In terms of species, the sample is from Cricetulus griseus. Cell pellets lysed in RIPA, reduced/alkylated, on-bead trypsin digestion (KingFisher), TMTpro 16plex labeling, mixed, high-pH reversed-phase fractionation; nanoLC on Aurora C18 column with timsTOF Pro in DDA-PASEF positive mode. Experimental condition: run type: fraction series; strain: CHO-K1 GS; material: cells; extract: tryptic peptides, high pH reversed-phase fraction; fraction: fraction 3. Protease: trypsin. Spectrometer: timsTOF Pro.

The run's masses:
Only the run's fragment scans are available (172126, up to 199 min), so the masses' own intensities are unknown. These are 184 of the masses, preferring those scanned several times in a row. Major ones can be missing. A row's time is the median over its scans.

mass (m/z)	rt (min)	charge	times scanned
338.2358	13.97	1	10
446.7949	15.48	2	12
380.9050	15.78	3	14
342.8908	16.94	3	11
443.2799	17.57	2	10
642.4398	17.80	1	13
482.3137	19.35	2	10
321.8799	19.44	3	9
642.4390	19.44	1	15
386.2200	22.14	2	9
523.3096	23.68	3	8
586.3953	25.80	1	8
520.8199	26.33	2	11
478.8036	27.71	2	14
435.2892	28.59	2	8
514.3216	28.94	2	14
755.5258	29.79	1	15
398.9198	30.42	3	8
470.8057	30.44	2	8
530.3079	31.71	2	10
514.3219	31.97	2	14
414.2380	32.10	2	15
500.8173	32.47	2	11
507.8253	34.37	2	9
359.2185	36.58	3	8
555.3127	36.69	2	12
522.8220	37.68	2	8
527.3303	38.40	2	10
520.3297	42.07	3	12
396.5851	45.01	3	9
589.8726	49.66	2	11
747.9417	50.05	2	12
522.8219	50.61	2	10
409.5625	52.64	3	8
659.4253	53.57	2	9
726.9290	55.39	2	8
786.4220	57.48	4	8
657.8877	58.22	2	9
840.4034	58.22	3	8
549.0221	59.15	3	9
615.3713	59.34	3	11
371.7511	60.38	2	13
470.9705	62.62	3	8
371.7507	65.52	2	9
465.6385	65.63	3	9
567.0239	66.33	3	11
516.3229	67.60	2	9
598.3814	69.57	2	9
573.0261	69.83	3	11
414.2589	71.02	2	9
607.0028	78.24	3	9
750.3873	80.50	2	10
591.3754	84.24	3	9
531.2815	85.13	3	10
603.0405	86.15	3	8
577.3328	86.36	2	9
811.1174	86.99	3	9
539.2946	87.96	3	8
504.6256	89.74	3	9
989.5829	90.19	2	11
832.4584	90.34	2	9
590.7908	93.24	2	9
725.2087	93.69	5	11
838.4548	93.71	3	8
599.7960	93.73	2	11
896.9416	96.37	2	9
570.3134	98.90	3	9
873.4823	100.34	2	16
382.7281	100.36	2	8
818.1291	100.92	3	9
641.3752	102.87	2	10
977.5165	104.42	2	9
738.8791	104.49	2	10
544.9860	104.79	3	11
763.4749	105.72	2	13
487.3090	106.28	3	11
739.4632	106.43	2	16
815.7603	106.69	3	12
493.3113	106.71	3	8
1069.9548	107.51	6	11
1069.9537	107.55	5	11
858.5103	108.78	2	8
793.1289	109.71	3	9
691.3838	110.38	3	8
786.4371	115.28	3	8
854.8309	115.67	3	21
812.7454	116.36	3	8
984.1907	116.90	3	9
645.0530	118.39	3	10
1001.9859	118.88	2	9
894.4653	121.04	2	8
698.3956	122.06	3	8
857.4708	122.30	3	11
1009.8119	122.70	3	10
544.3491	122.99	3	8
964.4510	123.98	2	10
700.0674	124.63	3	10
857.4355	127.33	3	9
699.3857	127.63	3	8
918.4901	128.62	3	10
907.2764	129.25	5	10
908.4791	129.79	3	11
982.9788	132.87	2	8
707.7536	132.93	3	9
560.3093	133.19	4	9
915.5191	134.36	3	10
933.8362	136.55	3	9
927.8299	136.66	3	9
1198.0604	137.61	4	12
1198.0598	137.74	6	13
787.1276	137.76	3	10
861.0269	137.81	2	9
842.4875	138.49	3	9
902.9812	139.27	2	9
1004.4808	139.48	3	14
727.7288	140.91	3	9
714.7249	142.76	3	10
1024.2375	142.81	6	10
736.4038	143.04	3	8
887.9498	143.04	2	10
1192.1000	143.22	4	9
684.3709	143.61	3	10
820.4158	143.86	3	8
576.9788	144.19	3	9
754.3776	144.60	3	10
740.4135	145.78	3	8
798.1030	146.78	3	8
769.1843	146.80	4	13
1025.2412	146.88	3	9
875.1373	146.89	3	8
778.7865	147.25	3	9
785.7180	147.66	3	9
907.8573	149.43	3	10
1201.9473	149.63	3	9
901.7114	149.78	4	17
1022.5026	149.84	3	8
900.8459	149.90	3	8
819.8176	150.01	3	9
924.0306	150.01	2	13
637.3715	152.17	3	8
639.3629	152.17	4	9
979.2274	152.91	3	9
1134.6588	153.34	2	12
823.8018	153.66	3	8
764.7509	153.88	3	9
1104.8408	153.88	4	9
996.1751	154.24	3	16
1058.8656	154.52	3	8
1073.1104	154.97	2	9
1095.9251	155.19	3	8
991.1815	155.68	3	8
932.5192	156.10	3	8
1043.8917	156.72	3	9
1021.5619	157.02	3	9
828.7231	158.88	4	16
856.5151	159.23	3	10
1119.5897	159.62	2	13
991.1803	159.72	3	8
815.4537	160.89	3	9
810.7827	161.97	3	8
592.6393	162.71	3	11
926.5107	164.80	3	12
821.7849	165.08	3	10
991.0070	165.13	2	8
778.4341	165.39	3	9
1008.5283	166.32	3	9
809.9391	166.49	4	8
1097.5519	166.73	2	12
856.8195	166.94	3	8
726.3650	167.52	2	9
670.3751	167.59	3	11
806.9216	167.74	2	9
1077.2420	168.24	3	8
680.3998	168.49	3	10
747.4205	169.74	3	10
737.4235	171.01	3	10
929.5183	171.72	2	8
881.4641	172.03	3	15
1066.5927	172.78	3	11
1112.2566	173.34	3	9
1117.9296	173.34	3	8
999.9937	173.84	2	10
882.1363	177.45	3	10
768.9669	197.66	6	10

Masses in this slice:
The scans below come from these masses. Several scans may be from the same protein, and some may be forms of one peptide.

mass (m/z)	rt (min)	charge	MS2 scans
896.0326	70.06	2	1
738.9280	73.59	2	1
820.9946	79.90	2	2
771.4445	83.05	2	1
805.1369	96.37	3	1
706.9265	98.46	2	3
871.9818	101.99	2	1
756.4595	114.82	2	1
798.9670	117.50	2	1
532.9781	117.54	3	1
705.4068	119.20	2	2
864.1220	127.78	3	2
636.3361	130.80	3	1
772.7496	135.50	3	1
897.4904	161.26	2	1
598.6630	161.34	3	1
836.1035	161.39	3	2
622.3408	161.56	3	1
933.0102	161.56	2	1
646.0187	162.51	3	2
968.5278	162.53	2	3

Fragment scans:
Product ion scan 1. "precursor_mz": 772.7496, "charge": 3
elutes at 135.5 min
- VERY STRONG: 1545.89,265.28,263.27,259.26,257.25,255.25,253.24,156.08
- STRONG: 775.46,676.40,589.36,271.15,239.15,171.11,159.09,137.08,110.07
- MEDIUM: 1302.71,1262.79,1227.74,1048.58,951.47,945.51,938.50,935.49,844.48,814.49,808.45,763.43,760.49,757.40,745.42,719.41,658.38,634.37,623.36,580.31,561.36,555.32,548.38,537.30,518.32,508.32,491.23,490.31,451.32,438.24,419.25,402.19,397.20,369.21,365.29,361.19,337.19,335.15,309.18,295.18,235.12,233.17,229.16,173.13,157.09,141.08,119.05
Top hit: (tmtpro)-NVASVC(cam)LQIGYPTVASVPH
Conf.: 0.80
Competing matches: none close
Assigned peaks: 156.08 (y1), 110.07 (imm H), 775.46 (b5), 676.40 (b4), 589.36 (b3), 658.38 (b4-H2O), 518.32 (b2), 419.25 (b1), 935.49 (b6), 235.12 (y2-H2O), 1048.58 (b7), 561.36 (a3)

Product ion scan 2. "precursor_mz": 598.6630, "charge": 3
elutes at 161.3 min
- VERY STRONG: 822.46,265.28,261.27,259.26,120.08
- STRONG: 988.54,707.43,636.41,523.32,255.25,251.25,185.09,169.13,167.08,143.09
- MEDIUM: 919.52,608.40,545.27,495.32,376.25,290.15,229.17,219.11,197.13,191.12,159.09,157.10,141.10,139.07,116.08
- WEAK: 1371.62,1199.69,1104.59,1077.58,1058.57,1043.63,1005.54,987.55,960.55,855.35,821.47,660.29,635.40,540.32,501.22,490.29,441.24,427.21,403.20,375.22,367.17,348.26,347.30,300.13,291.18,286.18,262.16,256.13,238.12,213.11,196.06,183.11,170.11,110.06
Top hit: (tmtpro)-AFLADPSAFAAAAPVA
Conf.: 0.99
Competing matches: none close
Assigned peaks: 120.08 (imm F), 822.46 (b5), 523.32 (b2), 636.41 (b3), 988.54 (b7-H2O), 707.43 (b4), 545.27 (internal PSAFAA), 376.25 (b1), 290.15 (internal AFA), 608.40 (a3), 495.32 (a2), 919.52 (b6), 286.18 (y3), 1077.58 (b8), 348.26 (a1)

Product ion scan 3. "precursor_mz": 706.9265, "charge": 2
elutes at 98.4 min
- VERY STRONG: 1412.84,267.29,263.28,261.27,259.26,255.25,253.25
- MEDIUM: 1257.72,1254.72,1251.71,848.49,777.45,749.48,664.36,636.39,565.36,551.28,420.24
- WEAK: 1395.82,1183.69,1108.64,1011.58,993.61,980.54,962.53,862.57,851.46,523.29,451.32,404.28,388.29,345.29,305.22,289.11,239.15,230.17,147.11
Top hit: (tmtpro)-DMLLANK(tmtpro)
Conf.: 0.90
Competing matches: none close
Assigned peaks: 1412.84 (p), 777.45 (b4), 664.36 (b3), 848.49 (b5), 749.48 (y4), 551.28 (b2), 420.24 (b1), 565.36 (y2), 451.32 (y1), 993.61 (y6), 962.53 (b6), 862.57 (y5), 305.22 (whole tag), 523.29 (a2)

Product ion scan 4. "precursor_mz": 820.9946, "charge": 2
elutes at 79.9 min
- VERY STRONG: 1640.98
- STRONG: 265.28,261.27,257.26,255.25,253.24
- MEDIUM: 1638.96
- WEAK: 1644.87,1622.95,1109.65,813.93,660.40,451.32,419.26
Top hit: (tmtpro)-NIQTGTSLAK(tmtpro)
Conf.: 0.90
Competing matches: none close
Assigned peaks: 1640.98 (p), 660.40 (b3), 1109.65 (y8), 419.26 (b1), 451.32 (y1)

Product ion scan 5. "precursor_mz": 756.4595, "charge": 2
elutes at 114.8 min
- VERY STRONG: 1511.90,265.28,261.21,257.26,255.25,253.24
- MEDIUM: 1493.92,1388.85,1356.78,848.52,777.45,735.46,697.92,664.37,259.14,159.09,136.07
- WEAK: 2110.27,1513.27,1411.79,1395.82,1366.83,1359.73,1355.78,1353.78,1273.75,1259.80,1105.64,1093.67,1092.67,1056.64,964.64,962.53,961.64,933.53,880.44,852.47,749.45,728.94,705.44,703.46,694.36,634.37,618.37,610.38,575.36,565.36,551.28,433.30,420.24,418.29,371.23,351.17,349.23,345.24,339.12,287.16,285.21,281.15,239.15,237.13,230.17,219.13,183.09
Relative to scan 3, this peptide measures about 99.07 Da heavier. Recurring here: scan 3's b1, b2, b3, b4 and b6. Moved by the same mass: scan 3's y5 to 961.64 (y6 here), y6 to 1092.67 (y7 here).
Top hit: (tmtpro)-DMLLANK(tmtpro)V
Conf.: 0.80
Competing matches: none close
Assigned peaks: 664.37 (b3), 777.45 (b4), 735.46 (y4), 697.92 (b7^2), 420.24 (b1), 551.28 (b2), 962.53 (b6), 961.64 (y6), 1092.67 (y7)

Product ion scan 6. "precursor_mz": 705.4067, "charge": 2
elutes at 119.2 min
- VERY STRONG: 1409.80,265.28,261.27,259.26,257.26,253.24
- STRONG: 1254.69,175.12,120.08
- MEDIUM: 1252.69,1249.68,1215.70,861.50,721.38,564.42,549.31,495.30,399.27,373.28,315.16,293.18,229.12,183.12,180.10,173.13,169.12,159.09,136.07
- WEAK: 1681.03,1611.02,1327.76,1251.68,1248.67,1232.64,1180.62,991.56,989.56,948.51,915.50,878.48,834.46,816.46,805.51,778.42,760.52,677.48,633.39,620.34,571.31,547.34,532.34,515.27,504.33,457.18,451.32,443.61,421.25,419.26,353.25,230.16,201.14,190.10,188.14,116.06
Top hit: (tmtpro)-NLTLDQVFR
Conf.: 0.90
Competing matches: none close
Assigned peaks: 1409.80 (p), 120.08 (imm F), 175.12 (y1), 549.31 (y4), 861.50 (b5), 878.48 (y7), 419.26 (b1), 532.34 (b2), 989.56 (b6), 991.56 (y8), 633.39 (b3)

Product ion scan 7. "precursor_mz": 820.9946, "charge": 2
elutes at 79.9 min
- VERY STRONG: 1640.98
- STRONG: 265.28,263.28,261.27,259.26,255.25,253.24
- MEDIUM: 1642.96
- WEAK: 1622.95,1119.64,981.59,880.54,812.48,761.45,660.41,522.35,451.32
Top hit: (tmtpro)-NIQTGTSLAK(tmtpro)
Conf.: 0.90
Competing matches: none close
Assigned peaks: 1640.98 (p), 660.41 (b3), 451.32 (y1), 981.59 (y7), 761.45 (b4), 812.48 (p-NH3^2), 880.54 (y6), 1119.64 (b8), 522.35 (y2)

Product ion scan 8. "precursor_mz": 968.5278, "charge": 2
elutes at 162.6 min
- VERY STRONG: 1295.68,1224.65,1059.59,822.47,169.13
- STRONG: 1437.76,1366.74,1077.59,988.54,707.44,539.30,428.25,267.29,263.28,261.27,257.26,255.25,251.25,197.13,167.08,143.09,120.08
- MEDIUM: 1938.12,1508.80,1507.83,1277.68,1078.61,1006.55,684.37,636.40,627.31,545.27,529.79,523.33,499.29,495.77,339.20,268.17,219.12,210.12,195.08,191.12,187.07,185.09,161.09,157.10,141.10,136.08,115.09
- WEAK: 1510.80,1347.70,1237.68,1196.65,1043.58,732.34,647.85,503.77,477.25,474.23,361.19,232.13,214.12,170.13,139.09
Against scan 2, this peptide measures about 142.07 Da heavier. The peaks in common include that scan's b2, b3, b4, b5 and b8. Moved by the same mass: that scan's y3 to 428.25 (y5 here).
Top hit: (tmtpro)-AFLADPSAFAAAAPVAAA
Conf.: 0.99
Competing matches: none close
Assigned peaks: 1295.68 (b10), 1224.65 (b9), 822.47 (b5), 169.13 (internal PV-CO), 1059.59 (b8-H2O), 120.08 (imm F), 1366.74 (b11), 1437.76 (b12), 428.25 (y5), 1077.59 (b8), 197.13 (internal PV), 707.44 (b4), 988.54 (b7-H2O), 339.20 (internal AAPV), 1277.68 (b10-H2O), 268.17 (internal APV), 636.40 (b3), 499.29 (y6), 1508.80 (b13), 1006.55 (b7), 187.07 (internal AD), 161.09 (y2), 523.33 (b2), 545.27 (internal PSAFAA), 474.23 (internal PSAFA), 361.19 (internal AFAA), 232.13 (y3)

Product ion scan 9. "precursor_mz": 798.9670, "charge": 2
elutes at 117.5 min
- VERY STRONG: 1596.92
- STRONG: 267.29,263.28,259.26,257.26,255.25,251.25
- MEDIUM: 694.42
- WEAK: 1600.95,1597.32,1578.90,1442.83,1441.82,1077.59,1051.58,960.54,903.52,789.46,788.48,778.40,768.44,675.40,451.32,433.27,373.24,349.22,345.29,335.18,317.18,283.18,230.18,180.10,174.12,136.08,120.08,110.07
Top hit: (tmtpro)-QLELDGWK(tmtpro)
Conf.: 0.90
Competing matches: none close
Assigned peaks: 1596.92 (p), 694.42 (y3), 903.52 (b5), 675.40 (b3), 451.32 (y1), 788.48 (b4), 1051.58 (y6), 433.27 (b1), 960.54 (b6)

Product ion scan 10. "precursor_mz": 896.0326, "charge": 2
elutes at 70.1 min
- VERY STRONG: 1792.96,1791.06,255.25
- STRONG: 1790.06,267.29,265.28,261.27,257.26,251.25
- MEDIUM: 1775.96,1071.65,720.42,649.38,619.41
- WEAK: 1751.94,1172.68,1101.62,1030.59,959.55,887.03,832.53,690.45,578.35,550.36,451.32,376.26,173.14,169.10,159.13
Top hit: (tmtpro)-ATTAAPAAAAAPAK(tmtpro)
Conf.: 0.90
Competing matches: none close
Assigned peaks: 1791.06 (p), 619.41 (y3), 720.42 (b5), 1071.65 (y9), 649.38 (b4), 690.45 (y4), 832.53 (y6), 1101.62 (b10), 550.36 (a3), 959.55 (b8), 451.32 (y1), 578.35 (b3), 1030.59 (b9), 887.03 (p-H2O^2), 1172.68 (b11)

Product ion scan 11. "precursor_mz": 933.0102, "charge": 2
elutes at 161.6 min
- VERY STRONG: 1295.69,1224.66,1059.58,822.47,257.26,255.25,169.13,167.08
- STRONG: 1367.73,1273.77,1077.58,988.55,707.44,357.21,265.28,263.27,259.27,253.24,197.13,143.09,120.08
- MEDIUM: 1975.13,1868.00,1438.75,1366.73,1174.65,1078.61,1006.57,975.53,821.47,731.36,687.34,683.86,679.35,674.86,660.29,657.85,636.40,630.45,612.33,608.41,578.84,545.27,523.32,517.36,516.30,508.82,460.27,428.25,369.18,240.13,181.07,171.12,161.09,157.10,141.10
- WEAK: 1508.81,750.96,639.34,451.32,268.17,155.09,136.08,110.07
Relative to scan 8, this peptide measures about 71.04 Da lighter. The peaks in common include that scan's b5, b7, b8, b9, b10, b11, b13 and y2. Moved by the same mass: scan 8's y5 to 357.21 (y4 here), y6 to 428.25 (y5 here).
Top hit: (tmtpro)-AFLADPSAFAAAAPVAA
Conf.: 0.99
Competing matches: none close
Assigned peaks: 822.47 (b5), 1224.66 (b9), 1295.69 (b10), 1059.58 (b8-H2O), 120.08 (imm F), 1077.58 (b8), 988.55 (b7-H2O), 707.44 (b4), 197.13 (internal PV), 357.21 (y4), 636.40 (b3), 428.25 (y5), 1006.57 (b7), 161.09 (y2), 608.41 (a3), 523.32 (b2), 1366.73 (b11), 240.13 (internal AAP), 545.27 (internal PSAFAA), 1508.81 (b13), 268.17 (internal APV)

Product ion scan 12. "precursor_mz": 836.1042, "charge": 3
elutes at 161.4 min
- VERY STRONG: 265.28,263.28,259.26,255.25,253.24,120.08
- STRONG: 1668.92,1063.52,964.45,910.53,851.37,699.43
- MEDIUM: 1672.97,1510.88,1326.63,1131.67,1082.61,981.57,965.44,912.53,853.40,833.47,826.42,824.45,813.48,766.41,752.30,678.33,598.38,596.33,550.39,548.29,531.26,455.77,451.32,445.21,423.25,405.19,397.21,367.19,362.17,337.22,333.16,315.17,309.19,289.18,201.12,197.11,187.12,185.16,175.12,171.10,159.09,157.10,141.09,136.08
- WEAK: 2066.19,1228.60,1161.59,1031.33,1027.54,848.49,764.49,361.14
Top hit: (tmtpro)-QLGC(cam)GEGLGAYDAPAPGHK(tmtpro)
Conf.: 0.60
Competing matches: none close
Assigned peaks: 910.53 (y6), 451.32 (y1), 455.77 (y6^2), 813.48 (y5), 981.57 (y7)

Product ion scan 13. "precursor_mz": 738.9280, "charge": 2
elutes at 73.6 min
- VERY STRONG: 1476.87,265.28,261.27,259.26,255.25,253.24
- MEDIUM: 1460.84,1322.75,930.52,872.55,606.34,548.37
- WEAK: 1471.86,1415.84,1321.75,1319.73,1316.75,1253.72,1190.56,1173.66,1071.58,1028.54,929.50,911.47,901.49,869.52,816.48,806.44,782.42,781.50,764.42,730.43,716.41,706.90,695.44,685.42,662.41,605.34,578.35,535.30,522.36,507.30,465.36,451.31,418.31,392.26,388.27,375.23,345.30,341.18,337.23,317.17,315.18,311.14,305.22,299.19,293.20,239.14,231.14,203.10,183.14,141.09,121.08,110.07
Top hit: (tmtpro)-TTTSSFPK(tmtpro)
Conf.: 0.90
Competing matches: none close
Assigned peaks: 548.37 (y2), 782.42 (b5), 901.49 (a6), 929.50 (b6), 507.30 (b2), 869.52 (y5), 1071.58 (y7), 451.31 (y1), 695.44 (y3), 305.22 (whole tag), 764.42 (b5-H2O), 911.47 (b6-H2O)

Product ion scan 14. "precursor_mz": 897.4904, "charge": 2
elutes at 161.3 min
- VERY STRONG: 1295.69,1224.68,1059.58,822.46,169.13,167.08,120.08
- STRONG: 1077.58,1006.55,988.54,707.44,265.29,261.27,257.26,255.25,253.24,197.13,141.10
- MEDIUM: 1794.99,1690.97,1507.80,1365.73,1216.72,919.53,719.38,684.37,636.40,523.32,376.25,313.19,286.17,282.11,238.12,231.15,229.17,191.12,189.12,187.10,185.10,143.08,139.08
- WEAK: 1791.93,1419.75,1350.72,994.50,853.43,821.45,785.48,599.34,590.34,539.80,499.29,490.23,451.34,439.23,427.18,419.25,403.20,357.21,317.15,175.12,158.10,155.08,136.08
Same neutral mass as scan 2, at another charge and at about the same time. The peaks in common include that scan's b1, b2, b3, b4, b5, b6, b8 and y3.
Top hit: (tmtpro)-AFLADPSAFAAAAPVA
Conf.: 0.99
Competing matches: none close
Assigned peaks: 822.46 (b5), 1059.58 (b8-H2O), 1224.68 (b9), 169.13 (internal PV-CO), 1295.69 (b10), 120.08 (imm F), 1077.58 (b8), 988.54 (b7-H2O), 1006.55 (b7), 707.44 (b4), 197.13 (internal PV), 286.17 (y3), 636.40 (b3), 523.32 (b2), 919.53 (b6), 189.12 (y2), 376.25 (b1), 1419.75 (b12-H2O), 357.21 (y4), 499.29 (y6), 403.20 (internal PSAF)

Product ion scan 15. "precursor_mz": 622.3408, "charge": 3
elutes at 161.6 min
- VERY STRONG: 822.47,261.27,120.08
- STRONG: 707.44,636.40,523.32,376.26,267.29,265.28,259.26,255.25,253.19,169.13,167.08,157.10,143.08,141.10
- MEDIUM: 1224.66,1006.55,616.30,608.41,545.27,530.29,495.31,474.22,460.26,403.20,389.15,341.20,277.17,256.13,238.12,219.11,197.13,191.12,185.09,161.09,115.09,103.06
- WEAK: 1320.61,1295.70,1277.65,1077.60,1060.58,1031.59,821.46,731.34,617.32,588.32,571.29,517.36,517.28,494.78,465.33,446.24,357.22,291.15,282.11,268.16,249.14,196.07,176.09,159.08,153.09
The same neutral mass as scan 11, in a different charge state and at about the same time. Shared peaks include scan 11's b4, b5, b7, b8, b9, b10, y2 and y4.
Top hit: (tmtpro)-AFLADPSAFAAAAPVAA
Conf.: 0.99
Competing matches: none close
Assigned peaks: 822.47 (b5), 120.08 (imm F), 636.40 (b3), 523.32 (b2), 707.44 (b4), 376.26 (b1), 161.09 (y2), 545.27 (internal PSAFAA), 1006.55 (b7), 1224.66 (b9), 238.12 (internal PSA-H2O), 608.41 (a3), 256.13 (internal PSA), 1077.60 (b8), 1295.70 (b10), 357.22 (y4)

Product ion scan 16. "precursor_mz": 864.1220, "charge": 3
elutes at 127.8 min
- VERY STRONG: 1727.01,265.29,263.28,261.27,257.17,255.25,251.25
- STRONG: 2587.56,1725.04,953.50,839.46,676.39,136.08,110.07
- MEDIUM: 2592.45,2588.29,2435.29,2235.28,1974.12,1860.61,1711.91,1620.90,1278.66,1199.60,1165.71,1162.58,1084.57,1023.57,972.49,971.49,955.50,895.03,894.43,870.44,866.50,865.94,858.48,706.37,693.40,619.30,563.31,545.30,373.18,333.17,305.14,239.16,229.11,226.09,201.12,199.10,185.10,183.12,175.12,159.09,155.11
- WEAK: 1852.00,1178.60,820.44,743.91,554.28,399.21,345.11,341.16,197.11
Top hit: (tmtpro)-NGSIYNPEVLDITEQTLHSR
Conf.: 0.99
Competing matches: none close
Assigned peaks: 136.08 (imm Y), 676.39 (b4), 953.50 (b6), 839.46 (b5), 110.07 (imm H), 563.31 (b3), 870.44 (y7), 1278.66 (b9), 1199.60 (y10), 1162.58 (b8-NH3), 175.12 (y1), 1084.57 (y9), 545.30 (b3-H2O), 971.49 (y8), 554.28 (internal PEVLD), 399.21 (y3)

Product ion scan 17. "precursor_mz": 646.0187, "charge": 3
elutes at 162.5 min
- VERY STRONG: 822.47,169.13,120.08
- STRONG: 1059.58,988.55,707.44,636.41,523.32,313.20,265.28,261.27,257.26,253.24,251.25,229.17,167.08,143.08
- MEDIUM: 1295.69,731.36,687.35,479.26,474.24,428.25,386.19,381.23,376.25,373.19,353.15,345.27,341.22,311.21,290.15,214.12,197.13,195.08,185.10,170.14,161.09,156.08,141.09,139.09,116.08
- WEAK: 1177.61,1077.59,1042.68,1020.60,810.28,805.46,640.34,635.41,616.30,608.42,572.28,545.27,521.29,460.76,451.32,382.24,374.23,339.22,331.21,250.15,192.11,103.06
The same neutral mass as scan 8, at another charge and at about the same time. The peaks in common include scan 8's b2, b3, b4, b5, b8, b10, y2 and y5.
Top hit: (tmtpro)-AFLADPSAFAAAAPVAAA
Conf.: 0.99
Competing matches: none close
Assigned peaks: 822.47 (b5), 120.08 (imm F), 523.32 (b2), 636.41 (b3), 707.44 (b4), 988.55 (b7-H2O), 1059.58 (b8-H2O), 376.25 (b1), 161.09 (y2), 197.13 (internal PV), 214.12 (y3-H2O), 290.15 (internal AFA), 474.24 (internal PSAFA), 428.25 (y5), 1295.69 (b10), 1077.59 (b8), 545.27 (internal PSAFAA), 608.42 (a3), 640.34 (p-NH3^3)

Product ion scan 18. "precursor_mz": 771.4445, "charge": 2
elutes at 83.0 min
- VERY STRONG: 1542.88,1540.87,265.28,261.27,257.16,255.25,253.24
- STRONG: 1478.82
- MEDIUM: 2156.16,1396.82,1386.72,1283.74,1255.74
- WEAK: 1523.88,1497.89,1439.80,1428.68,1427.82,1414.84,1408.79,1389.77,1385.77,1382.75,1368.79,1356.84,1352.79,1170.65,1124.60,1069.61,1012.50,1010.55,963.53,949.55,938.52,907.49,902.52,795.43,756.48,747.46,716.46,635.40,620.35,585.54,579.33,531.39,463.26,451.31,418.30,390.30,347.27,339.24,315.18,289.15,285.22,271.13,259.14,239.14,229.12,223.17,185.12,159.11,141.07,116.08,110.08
Top hit: (tmtpro)-IISEC(cam)PSK(tmtpro)
Conf.: 0.90
Competing matches: none close
Assigned peaks: 907.49 (b5), 1124.60 (y7), 795.43 (y4), 635.40 (y3), 531.39 (b2), 418.30 (b1), 747.46 (b4), 390.30 (a1)

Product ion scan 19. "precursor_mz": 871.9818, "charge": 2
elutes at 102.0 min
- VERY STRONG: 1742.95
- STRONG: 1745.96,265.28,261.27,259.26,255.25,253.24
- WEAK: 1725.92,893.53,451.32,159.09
Top hit: (tmtpro)-NTGSWEEALK(tmtpro)
Conf.: 0.60
Competing matches: none close
Assigned peaks: 1742.95 (p), 451.32 (y1), 893.53 (y5), 159.09 (imm W)

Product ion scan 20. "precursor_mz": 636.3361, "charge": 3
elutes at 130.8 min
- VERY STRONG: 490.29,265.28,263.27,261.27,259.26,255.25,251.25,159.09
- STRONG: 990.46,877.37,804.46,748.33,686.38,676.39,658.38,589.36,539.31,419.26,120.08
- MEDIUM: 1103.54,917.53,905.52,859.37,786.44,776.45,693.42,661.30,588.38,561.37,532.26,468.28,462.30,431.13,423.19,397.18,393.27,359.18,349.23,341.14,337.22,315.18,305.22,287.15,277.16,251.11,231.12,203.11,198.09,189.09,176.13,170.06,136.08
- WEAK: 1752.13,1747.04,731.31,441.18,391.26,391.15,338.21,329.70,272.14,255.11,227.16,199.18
Top hit: (tmtpro)-NAVSQLLESEGWNR
Conf.: 0.99
Competing matches: none close
Assigned peaks: 159.09 (imm W), 490.29 (b2), 748.33 (y6), 877.37 (y7), 589.36 (b3), 990.46 (y8), 804.46 (b5), 419.26 (b1), 676.39 (b4), 658.38 (b4-H2O), 532.26 (y4), 786.44 (b5-H2O), 661.30 (y5), 462.30 (a2), 1103.54 (y9), 917.53 (b6), 561.37 (a3), 859.37 (y7-H2O), 272.14 (y2-NH3), 731.31 (y6-NH3), 391.26 (a1)

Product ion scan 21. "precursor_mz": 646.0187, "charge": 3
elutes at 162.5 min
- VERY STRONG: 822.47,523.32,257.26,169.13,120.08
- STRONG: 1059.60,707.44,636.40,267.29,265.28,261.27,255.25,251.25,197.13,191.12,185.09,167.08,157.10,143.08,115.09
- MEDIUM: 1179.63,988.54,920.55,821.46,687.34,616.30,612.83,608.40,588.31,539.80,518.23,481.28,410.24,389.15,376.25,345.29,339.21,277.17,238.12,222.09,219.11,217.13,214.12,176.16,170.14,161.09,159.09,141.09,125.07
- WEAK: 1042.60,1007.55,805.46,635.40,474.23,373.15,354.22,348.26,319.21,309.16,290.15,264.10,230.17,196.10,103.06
The same precursor as scan 17 and at about the same time. Recurring here: that scan's b1, b2, b3, b4, b5 and y2.
Top hit: (tmtpro)-AFLADPSAFAAAAPVAAA
Conf.: 0.85
Competing matches: none close
Assigned peaks: 822.47 (b5), 120.08 (imm F), 523.32 (b2), 636.40 (b3), 707.44 (b4), 161.09 (y2), 988.54 (b7-H2O), 376.25 (b1), 608.40 (a3), 474.23 (internal PSAFA), 348.26 (a1), 290.15 (internal AFA)

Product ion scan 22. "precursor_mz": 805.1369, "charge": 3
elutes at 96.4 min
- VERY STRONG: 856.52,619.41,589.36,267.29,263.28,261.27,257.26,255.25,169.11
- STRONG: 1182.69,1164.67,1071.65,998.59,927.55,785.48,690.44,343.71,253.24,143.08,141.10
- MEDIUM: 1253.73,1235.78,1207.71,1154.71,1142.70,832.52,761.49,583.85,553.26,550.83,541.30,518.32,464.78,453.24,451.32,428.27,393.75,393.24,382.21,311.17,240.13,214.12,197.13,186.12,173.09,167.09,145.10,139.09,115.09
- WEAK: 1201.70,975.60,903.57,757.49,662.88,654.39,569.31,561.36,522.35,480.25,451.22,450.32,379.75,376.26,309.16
Relative to scan 10, the neutral mass is about 622.34 Da heavier. Recurring here: that scan's y1, y3, y4, y6 and y9.
Top hit: (tmtpro)-AAAAPVAAATTAAPAAAAAPAK(tmtpro)
Conf.: 0.99
Competing matches: none close
Assigned peaks: 619.41 (y3), 589.36 (b4), 856.52 (b7), 927.55 (b8), 690.44 (y4), 998.59 (b9), 1071.65 (y9), 785.48 (b6), 1182.69 (b11-H2O), 1253.73 (b12-H2O), 518.32 (b3), 761.49 (y5), 451.32 (y1), 832.52 (y6), 453.24 (internal PAAAAA), 382.21 (internal PAAAA), 311.17 (internal AAAP), 1142.70 (y10), 240.13 (internal AAP), 522.35 (y2), 561.36 (a4), 757.49 (a6), 376.26 (b1), 903.57 (y7)

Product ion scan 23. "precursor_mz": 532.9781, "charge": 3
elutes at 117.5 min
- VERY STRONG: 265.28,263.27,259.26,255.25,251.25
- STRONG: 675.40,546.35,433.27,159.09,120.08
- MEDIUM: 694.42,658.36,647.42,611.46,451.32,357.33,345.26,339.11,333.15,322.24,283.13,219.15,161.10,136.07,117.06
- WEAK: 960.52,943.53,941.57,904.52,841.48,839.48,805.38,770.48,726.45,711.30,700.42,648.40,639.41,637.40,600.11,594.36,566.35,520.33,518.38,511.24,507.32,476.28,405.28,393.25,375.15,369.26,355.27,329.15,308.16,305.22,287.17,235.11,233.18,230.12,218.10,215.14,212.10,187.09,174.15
The same neutral mass as scan 9, at another charge and at about the same time. Recurring here: that scan's b1, b3, b6, y1 and y3.
Top hit: (tmtpro)-QLELDGWK(tmtpro)
Conf.: 0.98
Competing matches: none close
Assigned peaks: 159.09 (imm W), 433.27 (b1), 675.40 (b3), 546.35 (b2), 451.32 (y1), 694.42 (y3), 770.48 (b4-H2O), 305.22 (whole tag), 637.40 (y2), 960.52 (b6), 405.28 (a1), 904.52 (y5-H2O)

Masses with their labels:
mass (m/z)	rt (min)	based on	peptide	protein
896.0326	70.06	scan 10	(tmtpro)-ATTAAPAAAAAPAK(tmtpro)	Translational activator GCN1-like protein (A0A061I4X0)
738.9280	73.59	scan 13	(tmtpro)-TTTSSFPK(tmtpro)	PEST proteolytic signal-containing nuclear protein (G3HSH0)
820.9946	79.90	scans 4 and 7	(tmtpro)-NIQTGTSLAK(tmtpro)	PEST proteolytic signal-containing nuclear protein (G3HSH0)
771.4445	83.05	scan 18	(tmtpro)-IISEC(cam)PSK(tmtpro)	PEST proteolytic signal-containing nuclear protein (G3HSH0)
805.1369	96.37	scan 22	(tmtpro)-AAAAPVAAATTAAPAAAAAPAK(tmtpro)	Translational activator GCN1-like protein (A0A061I4X0)
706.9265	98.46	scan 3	(tmtpro)-DMLLANK(tmtpro)	a variant or close relative of Translational activator GCN1-like protein (A0A061I4X0)
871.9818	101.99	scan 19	(tmtpro)-NTGSWEEALK(tmtpro) (uncertain)	PEST proteolytic signal-containing nuclear protein (G3HSH0), if the peptide is right
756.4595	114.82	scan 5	(tmtpro)-DMLLANK(tmtpro)V (uncertain)	a variant or close relative of Translational activator GCN1-like protein (A0A061I4X0), if the peptide is right
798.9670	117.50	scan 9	(tmtpro)-QLELDGWK(tmtpro)	a variant or close relative of PEST proteolytic signal-containing nuclear protein (G3HSH0)
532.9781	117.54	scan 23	(tmtpro)-QLELDGWK(tmtpro)	a variant or close relative of PEST proteolytic signal-containing nuclear protein (G3HSH0)
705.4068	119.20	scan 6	(tmtpro)-NLTLDQVFR	PEST proteolytic signal-containing nuclear protein (G3HSH0)
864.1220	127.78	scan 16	(tmtpro)-NGSIYNPEVLDITEQTLHSR	Translational activator GCN1-like protein (A0A061I4X0)
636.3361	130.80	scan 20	(tmtpro)-NAVSQLLESEGWNR	PEST proteolytic signal-containing nuclear protein (G3HSH0)
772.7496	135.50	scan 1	(tmtpro)-NVASVC(cam)LQIGYPTVASVPH (uncertain)	Translational activator GCN1-like protein (A0A061I4X0), if the peptide is right
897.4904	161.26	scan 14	(tmtpro)-AFLADPSAFAAAAPVA	Translational activator GCN1-like protein (A0A061I4X0)
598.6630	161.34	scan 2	(tmtpro)-AFLADPSAFAAAAPVA	Translational activator GCN1-like protein (A0A061I4X0)
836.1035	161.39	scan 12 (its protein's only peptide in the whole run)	(tmtpro)-QLGC(cam)GEGLGAYDAPAPGHK(tmtpro) (uncertain)	Scavenger receptor cysteine-rich type 1 protein M130 (G3ICT4), if the peptide is right (rests on one peptide)
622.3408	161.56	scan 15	(tmtpro)-AFLADPSAFAAAAPVAA	Translational activator GCN1-like protein (A0A061I4X0)
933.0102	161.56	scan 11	(tmtpro)-AFLADPSAFAAAAPVAA	Translational activator GCN1-like protein (A0A061I4X0)
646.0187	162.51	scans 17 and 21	(tmtpro)-AFLADPSAFAAAAPVAAA	Translational activator GCN1-like protein (A0A061I4X0)
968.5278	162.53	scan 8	(tmtpro)-AFLADPSAFAAAAPVAAA	Translational activator GCN1-like protein (A0A061I4X0)

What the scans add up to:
- Scans 2, 3, 8, 10, 11, 14, 15, 16, 17, 21 and 22: 7 peptides of Translational activator GCN1-like protein (H671_4g13390, A0A061I4X0) or of its close relatives. Scans 1 and 5 may belong here too.
- Scans 4, 6, 7, 9, 13, 18, 20 and 23: 6 peptides of PEST proteolytic signal-containing nuclear protein (I79_013801, G3HSH0) or of its close relatives. Scan 19 may belong here too.